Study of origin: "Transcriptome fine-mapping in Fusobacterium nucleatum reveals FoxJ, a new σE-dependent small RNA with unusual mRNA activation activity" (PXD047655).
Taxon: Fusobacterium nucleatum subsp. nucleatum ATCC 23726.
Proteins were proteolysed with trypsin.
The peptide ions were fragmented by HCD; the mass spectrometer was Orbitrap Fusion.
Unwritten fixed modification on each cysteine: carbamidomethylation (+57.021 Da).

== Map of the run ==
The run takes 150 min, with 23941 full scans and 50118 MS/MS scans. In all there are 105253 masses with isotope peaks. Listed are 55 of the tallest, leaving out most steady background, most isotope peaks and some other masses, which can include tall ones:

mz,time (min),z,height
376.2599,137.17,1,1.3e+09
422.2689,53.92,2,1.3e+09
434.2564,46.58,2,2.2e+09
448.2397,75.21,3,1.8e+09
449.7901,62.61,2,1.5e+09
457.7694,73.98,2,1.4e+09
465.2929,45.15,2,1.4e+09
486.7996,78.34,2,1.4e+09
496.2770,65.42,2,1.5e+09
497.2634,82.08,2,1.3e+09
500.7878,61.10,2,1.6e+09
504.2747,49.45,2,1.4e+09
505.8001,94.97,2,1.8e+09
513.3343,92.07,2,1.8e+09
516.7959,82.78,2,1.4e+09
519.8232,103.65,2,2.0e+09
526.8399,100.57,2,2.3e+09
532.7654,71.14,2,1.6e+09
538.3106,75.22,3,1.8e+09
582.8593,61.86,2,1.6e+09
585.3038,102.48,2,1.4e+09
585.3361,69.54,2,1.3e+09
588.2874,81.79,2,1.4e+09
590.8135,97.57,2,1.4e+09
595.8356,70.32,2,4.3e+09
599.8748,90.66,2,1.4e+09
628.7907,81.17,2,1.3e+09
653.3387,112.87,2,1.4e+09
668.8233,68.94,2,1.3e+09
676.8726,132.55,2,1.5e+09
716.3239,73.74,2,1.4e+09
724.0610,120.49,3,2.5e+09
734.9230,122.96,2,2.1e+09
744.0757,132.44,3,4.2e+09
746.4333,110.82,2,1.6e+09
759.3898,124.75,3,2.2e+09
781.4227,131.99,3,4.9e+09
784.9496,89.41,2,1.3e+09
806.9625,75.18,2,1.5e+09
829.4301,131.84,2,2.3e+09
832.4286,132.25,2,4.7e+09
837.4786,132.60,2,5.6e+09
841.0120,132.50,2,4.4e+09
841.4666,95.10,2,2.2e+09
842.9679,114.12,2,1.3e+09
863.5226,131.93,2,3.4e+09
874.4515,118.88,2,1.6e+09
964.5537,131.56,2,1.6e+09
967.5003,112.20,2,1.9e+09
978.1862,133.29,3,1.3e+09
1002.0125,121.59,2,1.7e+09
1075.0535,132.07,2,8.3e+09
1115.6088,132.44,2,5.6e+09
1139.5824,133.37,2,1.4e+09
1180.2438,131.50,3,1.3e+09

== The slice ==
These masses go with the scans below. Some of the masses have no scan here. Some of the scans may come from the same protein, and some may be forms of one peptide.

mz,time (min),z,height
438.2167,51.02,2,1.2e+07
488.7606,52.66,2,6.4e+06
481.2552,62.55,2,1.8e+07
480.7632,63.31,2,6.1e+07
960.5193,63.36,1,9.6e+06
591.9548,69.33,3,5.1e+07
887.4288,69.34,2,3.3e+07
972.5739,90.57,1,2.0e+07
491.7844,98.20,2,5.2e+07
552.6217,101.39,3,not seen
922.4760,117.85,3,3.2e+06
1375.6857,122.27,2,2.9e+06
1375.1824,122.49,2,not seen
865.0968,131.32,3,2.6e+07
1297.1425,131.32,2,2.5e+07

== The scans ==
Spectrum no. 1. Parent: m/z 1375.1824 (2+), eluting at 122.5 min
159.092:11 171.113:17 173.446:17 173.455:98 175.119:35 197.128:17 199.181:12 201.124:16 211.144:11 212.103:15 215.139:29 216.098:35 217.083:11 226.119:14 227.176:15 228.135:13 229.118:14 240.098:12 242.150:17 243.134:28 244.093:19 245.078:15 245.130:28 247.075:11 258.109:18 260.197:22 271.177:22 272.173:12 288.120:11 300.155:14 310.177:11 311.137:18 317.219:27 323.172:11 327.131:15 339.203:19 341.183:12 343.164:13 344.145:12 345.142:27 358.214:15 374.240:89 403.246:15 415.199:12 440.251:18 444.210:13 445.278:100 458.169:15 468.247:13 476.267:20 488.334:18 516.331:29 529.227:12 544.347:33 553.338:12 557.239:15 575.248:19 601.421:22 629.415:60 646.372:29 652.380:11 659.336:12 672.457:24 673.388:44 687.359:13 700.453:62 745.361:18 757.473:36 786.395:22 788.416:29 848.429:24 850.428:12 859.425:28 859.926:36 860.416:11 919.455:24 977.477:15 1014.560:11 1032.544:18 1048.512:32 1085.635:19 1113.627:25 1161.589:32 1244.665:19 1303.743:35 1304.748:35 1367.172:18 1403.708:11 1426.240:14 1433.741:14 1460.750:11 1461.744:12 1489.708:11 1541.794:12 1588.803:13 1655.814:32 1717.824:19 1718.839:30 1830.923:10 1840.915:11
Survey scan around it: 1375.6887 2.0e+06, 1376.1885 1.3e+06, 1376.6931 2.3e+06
Peak assignments:
- 226.119: internal AGP
- 228.135: internal VAG
- 242.150: internal IAG
- 260.197: y2
- 300.155: internal EVA
- 317.219: y3
- 327.131: internal ESQ-H2O
- 339.203: internal IAGP
- 344.145: internal DEV
- 345.142: internal ESQ
- 374.240: y4
- 403.246: b3
- 445.278: y5
- 488.334: a4
- 516.331: b4
- 544.347: y6
- 601.421: a5
- 629.415: b5
- 672.457: a6
- 673.388: y7
- 687.359: b12++
- 700.453: b6
- 757.473: b7
- 786.395: b14-NH3++
- 788.416: y8
- 850.428: b15-H2O++
- 859.425: b15++
- 859.926: b15++ 13C
- 919.455: y9
- 1014.560: b9
- 1032.544: y10
- 1085.635: a10
- 1113.627: b10
- 1161.589: y11
- 1244.665: b11
- 1460.750: b13
- 1461.744: b13 13C
- 1588.803: b14
- 1830.923: b16
Assignment: RFVLIAGPCVMESQELMDEVAGGIK (prob. 90%)

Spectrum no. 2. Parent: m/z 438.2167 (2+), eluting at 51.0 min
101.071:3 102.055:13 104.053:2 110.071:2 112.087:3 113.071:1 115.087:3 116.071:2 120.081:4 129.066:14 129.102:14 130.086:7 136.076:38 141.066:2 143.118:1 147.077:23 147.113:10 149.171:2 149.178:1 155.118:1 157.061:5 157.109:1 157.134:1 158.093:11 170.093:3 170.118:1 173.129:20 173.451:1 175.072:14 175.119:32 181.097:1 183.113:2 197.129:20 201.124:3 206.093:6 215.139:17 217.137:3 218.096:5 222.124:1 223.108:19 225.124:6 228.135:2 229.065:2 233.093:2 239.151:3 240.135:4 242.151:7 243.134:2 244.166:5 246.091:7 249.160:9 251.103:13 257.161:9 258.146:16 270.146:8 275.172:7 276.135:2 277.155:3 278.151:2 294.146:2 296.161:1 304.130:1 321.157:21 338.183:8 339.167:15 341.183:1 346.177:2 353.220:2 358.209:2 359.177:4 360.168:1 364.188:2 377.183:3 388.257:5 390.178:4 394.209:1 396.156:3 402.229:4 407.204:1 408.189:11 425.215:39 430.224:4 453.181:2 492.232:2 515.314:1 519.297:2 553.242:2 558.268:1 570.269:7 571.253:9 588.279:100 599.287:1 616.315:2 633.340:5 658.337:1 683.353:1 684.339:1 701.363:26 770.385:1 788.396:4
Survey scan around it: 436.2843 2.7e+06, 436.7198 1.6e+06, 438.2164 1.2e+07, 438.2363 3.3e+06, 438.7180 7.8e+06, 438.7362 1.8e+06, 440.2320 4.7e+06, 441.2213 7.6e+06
Peak assignments:
- 112.087: imm R-NH3
- 136.076: imm Y
- 147.077: a2
- 157.061: b2-H2O
- 157.109: y1-H2O
- 158.093: y1-NH3
- 173.129: internal SI-CO
- 175.072: b2
- 175.119: y1
- 183.113: internal SI-H2O
- 201.124: internal SI
- 223.108: internal YS-CO
- 233.093: internal YS-H2O
- 249.160: internal IY-CO
- 251.103: internal YS
- 270.146: b3-H2O
- 277.155: internal IY
- 321.157: y2-NH3
- 338.183: y2
- 346.177: internal SIY-H2O
- 364.188: internal SIY
- 407.204: y3-H2O
- 408.189: y3-NH3
- 425.215: y3
- 570.269: y4-H2O
- 571.253: y4-NH3
- 588.279: y4
- 683.353: y5-H2O
- 684.339: y5-NH3
- 701.363: y5
- 770.385: y6-H2O
- 788.396: y6
Assignment: SSIYSYR (prob. 99%)

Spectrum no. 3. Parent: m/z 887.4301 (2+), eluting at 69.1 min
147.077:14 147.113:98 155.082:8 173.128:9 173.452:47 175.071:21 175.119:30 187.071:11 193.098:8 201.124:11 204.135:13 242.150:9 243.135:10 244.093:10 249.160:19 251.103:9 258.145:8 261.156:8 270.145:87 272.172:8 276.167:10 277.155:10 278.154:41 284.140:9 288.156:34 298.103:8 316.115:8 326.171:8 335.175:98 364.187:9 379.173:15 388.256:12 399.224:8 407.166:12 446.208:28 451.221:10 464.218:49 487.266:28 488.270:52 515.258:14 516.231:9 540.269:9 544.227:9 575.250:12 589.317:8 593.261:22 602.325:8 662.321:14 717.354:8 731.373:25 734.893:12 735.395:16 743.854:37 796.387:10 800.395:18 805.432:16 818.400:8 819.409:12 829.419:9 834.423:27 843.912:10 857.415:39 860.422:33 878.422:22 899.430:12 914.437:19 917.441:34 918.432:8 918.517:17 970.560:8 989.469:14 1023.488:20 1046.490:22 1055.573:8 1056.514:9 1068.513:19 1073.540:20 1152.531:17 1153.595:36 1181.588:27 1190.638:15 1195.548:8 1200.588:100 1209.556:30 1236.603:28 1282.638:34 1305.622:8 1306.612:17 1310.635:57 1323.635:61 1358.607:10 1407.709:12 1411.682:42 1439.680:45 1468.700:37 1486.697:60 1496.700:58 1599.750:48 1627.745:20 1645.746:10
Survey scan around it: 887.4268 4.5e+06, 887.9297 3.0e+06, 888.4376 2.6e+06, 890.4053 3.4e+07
Compared with scan 2, the neutral mass is about 898.43 Da heavier. Recurring here: that scan's b2. Moved by the same mass: scan 2's y1 to 1073.540 (y10 here), y2 to 1236.603 (y11 here), y3 to 1323.635 (y12 here), y4 to 1486.697 (y13 here).
Peak assignments:
- 147.077: a2
- 147.113: y1
- 155.082: internal GP
- 173.128: internal SI-CO
- 175.071: b2
- 187.071: internal EG
- 201.124: internal SI
- 243.135: internal LE
- 249.160: internal IY-CO
- 251.103: internal YS
- 270.145: b3-H2O
- 277.155: internal IY
- 278.154: y2
- 288.156: b3
- 298.103: internal EEG-H2O
- 316.115: internal EEG
- 335.175: y3
- 364.187: internal SIY
- 446.208: y4-H2O
- 451.221: b4
- 464.218: y4
- 575.250: y5-H2O
- 593.261: y5
- 662.321: y12++
- 743.854: y13++
- 800.395: y14++
- 829.419: a7
- 843.912: y15++
- 857.415: b7
- 860.422: y8
- 878.422: p-H2O++
- 899.430: y9-H2O
- 914.437: b8
- 917.441: y9
- 1056.514: y10-NH3
- 1068.513: b10
- 1073.540: y10
- 1153.595: a11
- 1181.588: b11
- 1236.603: y11
- 1282.638: a12
- 1305.622: y12-H2O
- 1306.612: y12-NH3
- 1310.635: b12
- 1323.635: y12
- 1411.682: a13
- 1439.680: b13
- 1468.700: y13-H2O
- 1486.697: y13
- 1496.700: b14
- 1599.750: a15
- 1627.745: b15
Assignment: SSIYSYRGPGLEEGMK (prob. 99%)

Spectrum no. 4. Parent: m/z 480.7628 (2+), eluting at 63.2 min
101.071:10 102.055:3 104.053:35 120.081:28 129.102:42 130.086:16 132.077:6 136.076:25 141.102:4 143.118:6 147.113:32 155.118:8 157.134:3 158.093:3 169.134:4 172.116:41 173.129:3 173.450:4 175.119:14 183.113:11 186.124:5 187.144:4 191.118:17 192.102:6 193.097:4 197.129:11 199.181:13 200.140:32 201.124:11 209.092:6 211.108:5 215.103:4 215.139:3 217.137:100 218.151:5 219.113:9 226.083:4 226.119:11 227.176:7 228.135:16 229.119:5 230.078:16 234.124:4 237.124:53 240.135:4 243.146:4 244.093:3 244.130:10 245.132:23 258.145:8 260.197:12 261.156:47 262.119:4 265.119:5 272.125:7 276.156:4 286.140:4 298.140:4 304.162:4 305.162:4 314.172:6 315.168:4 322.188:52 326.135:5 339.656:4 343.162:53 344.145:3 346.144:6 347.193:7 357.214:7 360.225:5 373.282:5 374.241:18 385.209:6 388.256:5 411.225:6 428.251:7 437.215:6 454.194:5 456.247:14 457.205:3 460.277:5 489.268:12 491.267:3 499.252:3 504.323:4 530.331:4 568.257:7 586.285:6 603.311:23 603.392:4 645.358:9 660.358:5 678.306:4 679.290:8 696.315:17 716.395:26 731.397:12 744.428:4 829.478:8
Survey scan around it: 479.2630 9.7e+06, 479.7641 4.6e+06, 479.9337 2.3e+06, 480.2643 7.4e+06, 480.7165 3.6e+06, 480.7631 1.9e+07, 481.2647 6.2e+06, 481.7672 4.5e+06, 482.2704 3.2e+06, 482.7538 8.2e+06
Peak assignments:
- 104.053: imm M
- 129.102: y1-H2O
- 130.086: y1-NH3
- 147.113: y1
- 217.137: a2
- 243.146: y2-H2O
- 244.130: y2-NH3
- 245.132: b2
- 261.156: y2
- 343.162: internal IND
- 357.214: y3-NH3
- 374.241: y3
- 456.247: internal LIND
- 457.205: internal NDIN
- 489.268: y4
- 586.285: y5-NH3
- 603.311: y5
- 716.395: y6
- 829.478: y7
Assignment: MLINDINK (prob. 99%)
Likely co-fragmented peptide: NLAAELAEK, charge 2, m/z 479.76; its peaks: b2 228.135, y2 276.156, y3 347.193, y4 460.277, b5 499.252, y6 660.358, y7 731.397

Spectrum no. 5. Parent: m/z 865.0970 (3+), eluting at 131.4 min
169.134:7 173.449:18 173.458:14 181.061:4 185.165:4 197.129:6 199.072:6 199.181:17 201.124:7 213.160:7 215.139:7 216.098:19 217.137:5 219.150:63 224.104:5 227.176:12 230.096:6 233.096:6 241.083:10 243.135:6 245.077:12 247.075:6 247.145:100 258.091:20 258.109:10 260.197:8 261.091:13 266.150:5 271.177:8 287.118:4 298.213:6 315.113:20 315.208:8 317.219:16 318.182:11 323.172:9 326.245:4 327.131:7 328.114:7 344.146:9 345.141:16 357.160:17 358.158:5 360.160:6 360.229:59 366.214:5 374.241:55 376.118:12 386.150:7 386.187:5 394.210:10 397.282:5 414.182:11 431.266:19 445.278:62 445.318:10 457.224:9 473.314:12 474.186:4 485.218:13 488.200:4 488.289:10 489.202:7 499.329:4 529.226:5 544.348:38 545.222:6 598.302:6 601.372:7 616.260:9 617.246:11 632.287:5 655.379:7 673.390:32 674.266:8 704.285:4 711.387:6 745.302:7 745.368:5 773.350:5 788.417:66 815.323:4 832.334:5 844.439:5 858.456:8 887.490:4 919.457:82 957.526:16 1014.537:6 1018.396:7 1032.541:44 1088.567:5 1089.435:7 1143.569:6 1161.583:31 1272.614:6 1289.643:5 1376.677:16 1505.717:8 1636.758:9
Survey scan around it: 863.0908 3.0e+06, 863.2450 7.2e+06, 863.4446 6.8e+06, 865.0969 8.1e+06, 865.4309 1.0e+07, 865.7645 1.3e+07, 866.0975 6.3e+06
Against scan 1, this peptide measures about 156.08 Da lighter. Recurring here: scan 1's y3, y4, y5, y7, y8, y9, y10 and y11. Moved by the same mass: scan 1's b10 to 957.526 (b9 here), b11 to 1088.567 (b10 here).
Peak assignments:
- 185.165: internal VL-CO
- 199.181: internal LI-CO
- 213.160: internal VL
- 215.139: internal EL-CO
- 216.098: internal SQ
- 219.150: a2
- 227.176: internal LI
- 230.096: internal PC-CO
- 233.096: internal ME-CO
- 243.135: internal EL
- 245.077: internal DE
- 247.075: internal MD
- 247.145: b2
- 258.091: internal PC
- 258.109: internal QE
- 260.197: y2
- 261.091: internal ME
- 298.213: internal LIA
- 315.113: internal GPC
- 317.219: y3
- 326.245: internal VLI
- 327.131: internal ESQ-H2O
- 344.146: internal DEV
- 345.141: internal ESQ
- 357.160: internal PCV
- 360.160: internal VME
- 360.229: b3
- 374.241: y4
- 376.118: internal MDE
- 386.150: internal AGPC
- 397.282: internal VLIA
- 414.182: internal GPCV
- 445.278: y5
- 445.318: a4
- 473.314: b4
- 474.186: internal ESQE
- 488.200: internal PCVM
- 489.202: internal ELMD
- 544.348: b5
- 601.372: b6
- 617.246: internal PCVME
- 655.379: y7-H2O
- 673.390: y7
- 788.417: y8
- 858.456: b8
- 919.457: y9
- 957.526: b9
- 1014.537: y10-H2O
- 1032.541: y10
- 1088.567: b10
- 1143.569: y11-H2O
- 1161.583: y11
- 1272.614: y12-NH3
- 1289.643: y12
- 1376.677: y13
- 1505.717: y14
- 1636.758: y15
Assignment: FVLIAGPCVMESQELMDEVAGGIK (prob. 99%)

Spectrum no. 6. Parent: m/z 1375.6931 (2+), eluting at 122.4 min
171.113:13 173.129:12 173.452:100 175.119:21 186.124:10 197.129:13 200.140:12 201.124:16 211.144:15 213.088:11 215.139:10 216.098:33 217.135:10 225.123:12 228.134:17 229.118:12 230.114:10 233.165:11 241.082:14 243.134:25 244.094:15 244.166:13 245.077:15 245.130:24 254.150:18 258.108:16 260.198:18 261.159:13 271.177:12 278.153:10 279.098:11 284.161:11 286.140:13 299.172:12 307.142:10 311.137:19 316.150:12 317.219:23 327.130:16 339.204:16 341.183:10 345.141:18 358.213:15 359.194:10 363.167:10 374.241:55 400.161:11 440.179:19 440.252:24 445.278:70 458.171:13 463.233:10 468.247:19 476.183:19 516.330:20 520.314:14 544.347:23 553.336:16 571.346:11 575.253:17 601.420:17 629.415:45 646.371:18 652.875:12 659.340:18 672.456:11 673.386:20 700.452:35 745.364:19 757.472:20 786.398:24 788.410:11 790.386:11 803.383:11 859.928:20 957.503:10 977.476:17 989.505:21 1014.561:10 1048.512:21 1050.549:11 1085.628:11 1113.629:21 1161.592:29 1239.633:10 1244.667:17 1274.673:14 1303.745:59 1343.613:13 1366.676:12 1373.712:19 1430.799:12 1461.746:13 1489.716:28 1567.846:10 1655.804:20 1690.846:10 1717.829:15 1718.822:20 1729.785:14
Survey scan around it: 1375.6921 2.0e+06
Peak assignments:
- 228.134: internal VAG
- 260.198: y2
- 299.172: internal AGGI
- 317.219: y3
- 327.130: internal ESQ-H2O
- 339.204: internal IAGP
- 345.141: internal ESQ
- 374.241: y4
- 445.278: y5
- 476.183: internal MESQ
- 516.330: b4
- 544.347: y6
- 601.420: a5
- 629.415: b5
- 672.456: a6
- 673.386: y7
- 700.452: b6
- 757.472: b7
- 786.398: b14-NH3++
- 788.410: y8
- 1014.561: b9
- 1085.628: a10
- 1113.629: b10
- 1161.592: y11
- 1244.667: b11
- 1366.676: p-NH3++
- 1373.712: b12
- 1717.829: b15
- 1718.822: b15 13C
Assignment: RFVLIAGPCVMESQELMDEVAGGIK isolated at M+1 (prob. 95%)

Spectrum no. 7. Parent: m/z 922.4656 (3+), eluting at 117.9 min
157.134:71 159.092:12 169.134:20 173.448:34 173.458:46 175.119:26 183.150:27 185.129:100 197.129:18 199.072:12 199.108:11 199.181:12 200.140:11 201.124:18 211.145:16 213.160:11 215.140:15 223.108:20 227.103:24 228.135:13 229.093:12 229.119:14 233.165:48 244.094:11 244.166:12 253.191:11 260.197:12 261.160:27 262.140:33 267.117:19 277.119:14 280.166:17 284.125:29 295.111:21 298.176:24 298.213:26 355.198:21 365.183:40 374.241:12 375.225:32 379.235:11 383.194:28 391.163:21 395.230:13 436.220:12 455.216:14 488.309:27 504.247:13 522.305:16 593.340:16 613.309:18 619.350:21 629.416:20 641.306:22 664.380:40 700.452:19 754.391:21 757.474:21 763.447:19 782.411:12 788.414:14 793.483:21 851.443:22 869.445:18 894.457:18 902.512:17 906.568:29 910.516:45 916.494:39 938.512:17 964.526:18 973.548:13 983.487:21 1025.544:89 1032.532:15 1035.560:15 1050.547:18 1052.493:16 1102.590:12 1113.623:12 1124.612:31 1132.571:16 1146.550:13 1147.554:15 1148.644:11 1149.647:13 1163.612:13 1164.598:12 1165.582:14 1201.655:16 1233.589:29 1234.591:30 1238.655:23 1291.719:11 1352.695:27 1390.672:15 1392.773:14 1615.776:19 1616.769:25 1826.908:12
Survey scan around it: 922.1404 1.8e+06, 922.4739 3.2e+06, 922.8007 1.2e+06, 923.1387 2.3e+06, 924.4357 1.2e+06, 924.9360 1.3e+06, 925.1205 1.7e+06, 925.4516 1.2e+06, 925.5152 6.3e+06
Against scan 1, this peptide measures about 16.02 Da heavier. Recurring here: that scan's b5, b6, b7, b10, y2, y4, y8 and y10.
Peak assignments:
- 260.197: y2
- 374.241: y4
- 379.235: b7++
- 629.416: b5
- 700.452: b6
- 757.474: b7
- 788.414: y8
- 1032.532: y10
- 1113.623: b10
Assignment: RFVLIAGPCVM(ox)ESQELMDEVAGGIK (prob. 80%); or RFVLIAGPCVMESQELM(ox)DEVAGGIK (prob. 10%)
Same sequence; the site is what is uncertain.
Likely co-fragmented peptide: LALFENIHPIPEGVSYNSYMLLDK, charge 3, m/z 921.81; its peaks: b2 185.129, y2 262.140, b3 298.213, y3 375.225, y4 488.309, y5 619.350, y6 782.411, y7 869.445, b8 938.512, y8 983.487, b9 1035.560, y9 1146.550, b10 1148.644, y10 1233.589, y14 1615.776

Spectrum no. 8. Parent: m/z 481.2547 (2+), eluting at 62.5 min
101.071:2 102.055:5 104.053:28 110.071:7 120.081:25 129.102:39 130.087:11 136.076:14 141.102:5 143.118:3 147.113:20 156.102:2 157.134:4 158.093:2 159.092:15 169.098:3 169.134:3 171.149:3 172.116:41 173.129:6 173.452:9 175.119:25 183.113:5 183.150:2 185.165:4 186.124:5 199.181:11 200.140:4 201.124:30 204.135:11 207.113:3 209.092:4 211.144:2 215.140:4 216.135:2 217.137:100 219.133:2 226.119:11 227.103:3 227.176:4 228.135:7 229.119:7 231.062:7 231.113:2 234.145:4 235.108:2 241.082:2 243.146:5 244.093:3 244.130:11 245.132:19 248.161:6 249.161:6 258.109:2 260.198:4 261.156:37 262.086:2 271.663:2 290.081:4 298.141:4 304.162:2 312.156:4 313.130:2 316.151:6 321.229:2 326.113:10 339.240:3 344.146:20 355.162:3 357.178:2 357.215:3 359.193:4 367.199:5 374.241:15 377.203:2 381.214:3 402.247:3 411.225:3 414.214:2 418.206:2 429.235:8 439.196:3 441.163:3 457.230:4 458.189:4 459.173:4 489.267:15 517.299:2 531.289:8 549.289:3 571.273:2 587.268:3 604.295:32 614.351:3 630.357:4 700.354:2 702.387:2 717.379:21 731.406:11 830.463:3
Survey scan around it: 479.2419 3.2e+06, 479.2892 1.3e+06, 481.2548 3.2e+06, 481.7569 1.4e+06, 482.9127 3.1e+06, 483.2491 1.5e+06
Against scan 4, this peptide measures about 0.98 Da heavier. The peaks in common include scan 4's b2, y1, y2, y3 and y4. Shifted by that mass: that scan's y5 to 604.295, y6 to 717.379, y7 to 830.463.
Peak assignments:
- 104.053: imm M
- 129.102: y1-H2O
- 130.087: y1-NH3
- 147.113: y1
- 217.137: a2
- 243.146: y2-H2O
- 244.130: y2-NH3
- 245.132: b2
- 261.156: y2
- 344.146: internal IN(deam)D
- 357.215: y3-NH3
- 359.193: y6++
- 374.241: y3
- 457.230: internal LIN(deam)D
- 458.189: internal N(deam)DIN
- 489.267: y4
- 587.268: y5-NH3
- 604.295: y5
- 700.354: y6-NH3
- 717.379: y6
- 830.463: y7
Assignment: MLIN(deam)DINK (prob. 99%)

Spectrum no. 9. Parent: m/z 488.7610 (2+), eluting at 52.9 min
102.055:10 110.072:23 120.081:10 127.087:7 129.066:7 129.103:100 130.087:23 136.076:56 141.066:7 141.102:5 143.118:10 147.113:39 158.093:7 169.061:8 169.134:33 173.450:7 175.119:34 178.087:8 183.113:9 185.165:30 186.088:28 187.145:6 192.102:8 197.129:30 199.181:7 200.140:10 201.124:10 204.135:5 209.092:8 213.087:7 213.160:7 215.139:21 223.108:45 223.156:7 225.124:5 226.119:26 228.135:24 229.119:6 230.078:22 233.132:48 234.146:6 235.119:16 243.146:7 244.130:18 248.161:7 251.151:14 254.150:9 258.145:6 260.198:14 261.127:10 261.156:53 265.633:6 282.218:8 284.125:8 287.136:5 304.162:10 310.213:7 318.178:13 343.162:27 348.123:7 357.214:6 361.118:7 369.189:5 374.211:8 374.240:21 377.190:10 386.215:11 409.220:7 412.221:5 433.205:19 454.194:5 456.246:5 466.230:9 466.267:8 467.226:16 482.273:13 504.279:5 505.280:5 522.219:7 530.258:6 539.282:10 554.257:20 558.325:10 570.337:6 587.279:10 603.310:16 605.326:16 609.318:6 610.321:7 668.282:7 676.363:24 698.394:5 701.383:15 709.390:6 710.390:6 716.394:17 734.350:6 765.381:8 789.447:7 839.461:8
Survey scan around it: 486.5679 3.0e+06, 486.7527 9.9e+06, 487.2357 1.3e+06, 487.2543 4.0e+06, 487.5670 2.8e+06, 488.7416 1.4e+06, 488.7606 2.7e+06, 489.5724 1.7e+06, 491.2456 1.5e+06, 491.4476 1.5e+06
Against scan 4, this peptide measures about 16.00 Da heavier. Shared peaks include that scan's y1, y2, y3, y5 and y6. Shifted by that mass: that scan's b2 to 261.127.
Peak assignments:
- 129.103: y1-H2O
- 130.087: y1-NH3
- 147.113: y1
- 197.129: b2-CH4SO
- 233.132: a2
- 243.146: y2-H2O
- 244.130: y2-NH3
- 261.127: b2
- 261.156: y2
- 310.213: b3-CH4SO
- 357.214: y3-NH3
- 374.211: b3
- 374.240: y3
- 539.282: b5-CH4SO
- 603.310: y5
- 716.394: y6
Assignment: M(ox)LINDINK (prob. 98%)

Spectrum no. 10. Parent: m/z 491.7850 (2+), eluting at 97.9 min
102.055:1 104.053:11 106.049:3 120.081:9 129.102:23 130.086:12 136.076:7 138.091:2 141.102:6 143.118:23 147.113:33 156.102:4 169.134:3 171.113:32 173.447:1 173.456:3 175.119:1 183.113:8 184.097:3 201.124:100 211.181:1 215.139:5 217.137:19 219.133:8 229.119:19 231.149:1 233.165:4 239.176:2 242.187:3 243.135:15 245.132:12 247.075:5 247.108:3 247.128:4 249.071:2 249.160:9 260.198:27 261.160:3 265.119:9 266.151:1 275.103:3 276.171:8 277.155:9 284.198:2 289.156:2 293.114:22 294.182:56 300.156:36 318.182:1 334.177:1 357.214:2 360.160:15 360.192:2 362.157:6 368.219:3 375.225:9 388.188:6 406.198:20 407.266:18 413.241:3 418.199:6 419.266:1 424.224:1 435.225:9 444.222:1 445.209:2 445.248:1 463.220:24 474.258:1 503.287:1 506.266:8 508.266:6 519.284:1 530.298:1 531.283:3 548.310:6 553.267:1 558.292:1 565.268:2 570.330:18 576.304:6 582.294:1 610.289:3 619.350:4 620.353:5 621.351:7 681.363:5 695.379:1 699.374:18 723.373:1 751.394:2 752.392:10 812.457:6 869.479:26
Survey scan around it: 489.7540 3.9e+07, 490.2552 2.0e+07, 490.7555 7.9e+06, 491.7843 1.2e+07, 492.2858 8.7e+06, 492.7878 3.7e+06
Peak assignments:
- 102.055: imm E
- 120.081: imm F
- 129.102: y1-H2O
- 130.086: y1-NH3
- 136.076: imm Y
- 143.118: a2
- 147.113: y1
- 171.113: b2
- 276.171: y2-H2O
- 277.155: y2-NH3
- 284.198: b3
- 294.182: y2
- 300.156: internal GIE
- 388.188: internal IEY-H2O
- 406.198: internal IEY
- 407.266: y3
- 413.241: b4
- 424.224: internal YIF
- 463.220: internal GIEY
- 519.284: internal IEYI
- 548.310: a5
- 553.267: internal EYIF
- 558.292: b5-H2O
- 570.330: y4
- 576.304: b5
- 681.363: y5-H2O
- 699.374: y5
- 812.457: y6
- 869.479: y7
Assignment: LGIEYIFK (prob. 99%)

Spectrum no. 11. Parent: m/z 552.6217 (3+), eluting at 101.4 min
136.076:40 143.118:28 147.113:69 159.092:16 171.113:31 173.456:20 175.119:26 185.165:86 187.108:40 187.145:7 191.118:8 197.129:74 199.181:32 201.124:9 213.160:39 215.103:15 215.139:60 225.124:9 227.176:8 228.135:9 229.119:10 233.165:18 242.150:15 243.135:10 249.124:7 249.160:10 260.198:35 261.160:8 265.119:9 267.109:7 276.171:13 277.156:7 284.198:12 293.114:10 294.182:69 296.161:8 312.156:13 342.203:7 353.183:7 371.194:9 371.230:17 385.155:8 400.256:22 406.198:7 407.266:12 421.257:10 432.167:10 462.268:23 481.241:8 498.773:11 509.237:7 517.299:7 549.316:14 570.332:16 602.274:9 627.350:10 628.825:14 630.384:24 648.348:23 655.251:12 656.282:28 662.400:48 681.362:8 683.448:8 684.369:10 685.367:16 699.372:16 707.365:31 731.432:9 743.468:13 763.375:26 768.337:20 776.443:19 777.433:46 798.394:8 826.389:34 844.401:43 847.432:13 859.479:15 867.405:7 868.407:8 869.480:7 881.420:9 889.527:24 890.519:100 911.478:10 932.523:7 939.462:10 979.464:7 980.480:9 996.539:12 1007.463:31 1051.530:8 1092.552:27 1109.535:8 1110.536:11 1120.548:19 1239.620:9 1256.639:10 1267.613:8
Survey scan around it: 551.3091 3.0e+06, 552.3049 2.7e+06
Against scan 10, this peptide measures about 673.29 Da heavier. Recurring here: scan 10's y1, y2, y3, y4, y5 and y7. Moved by the same mass: scan 10's b2 to 844.401 (b7 here).
Peak assignments:
- 136.076: imm Y
- 147.113: y1
- 215.139: a2
- 225.124: b2-H2O
- 243.135: b2
- 276.171: y2-H2O
- 277.156: y2-NH3
- 294.182: y2
- 385.155: b3-H2O
- 406.198: internal IEY
- 407.266: y3
- 432.167: internal CDR
- 570.332: y4
- 627.350: y10++
- 656.282: b5-H2O
- 681.362: y5-H2O
- 699.372: y5
- 707.365: y11++
- 826.389: b7-H2O
- 844.401: b7
- 869.480: y7
Assignment: EICDRLGIEYIFK (prob. 99%)
Likely co-fragmented peptide: IGIIGAMHEEIVELK, charge 3, m/z 551.31; its peaks: b2 171.113, y2 260.198, b3 284.198, y7 859.479, y8 996.539, b10 1051.530

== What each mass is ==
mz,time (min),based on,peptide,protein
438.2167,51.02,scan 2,SSIYSYR,kdsA
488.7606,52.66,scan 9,M(ox)LINDINK,a variant or close relative of kdsA
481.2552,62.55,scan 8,MLIN(deam)DINK,a variant or close relative of kdsA
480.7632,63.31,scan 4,MLINDINK,a variant or close relative of kdsA
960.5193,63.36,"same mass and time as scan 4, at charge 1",MLINDINK,a variant or close relative of kdsA
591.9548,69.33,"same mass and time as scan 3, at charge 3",SSIYSYRGPGLEEGMK,kdsA
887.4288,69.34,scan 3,SSIYSYRGPGLEEGMK,kdsA
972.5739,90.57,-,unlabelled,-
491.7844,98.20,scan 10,LGIEYIFK,kdsA
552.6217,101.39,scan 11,EICDRLGIEYIFK,kdsA
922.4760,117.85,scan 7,RFVLIAGPCVM(ox)ESQELMDEVAGGIK (site uncertain),kdsA
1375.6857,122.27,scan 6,RFVLIAGPCVMESQELMDEVAGGIK isolated at M+1,kdsA
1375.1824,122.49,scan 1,RFVLIAGPCVMESQELMDEVAGGIK,kdsA
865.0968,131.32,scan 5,FVLIAGPCVMESQELMDEVAGGIK,kdsA
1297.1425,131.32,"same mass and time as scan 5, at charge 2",FVLIAGPCVMESQELMDEVAGGIK,kdsA

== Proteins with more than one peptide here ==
- Scans 1, 2, 3, 4, 5, 6, 7, 8, 9, 10 and 11: 7 peptides of 2-dehydro-3-deoxyphosphooctonate aldolase (kdsA, Q8RE91) or of its close relatives.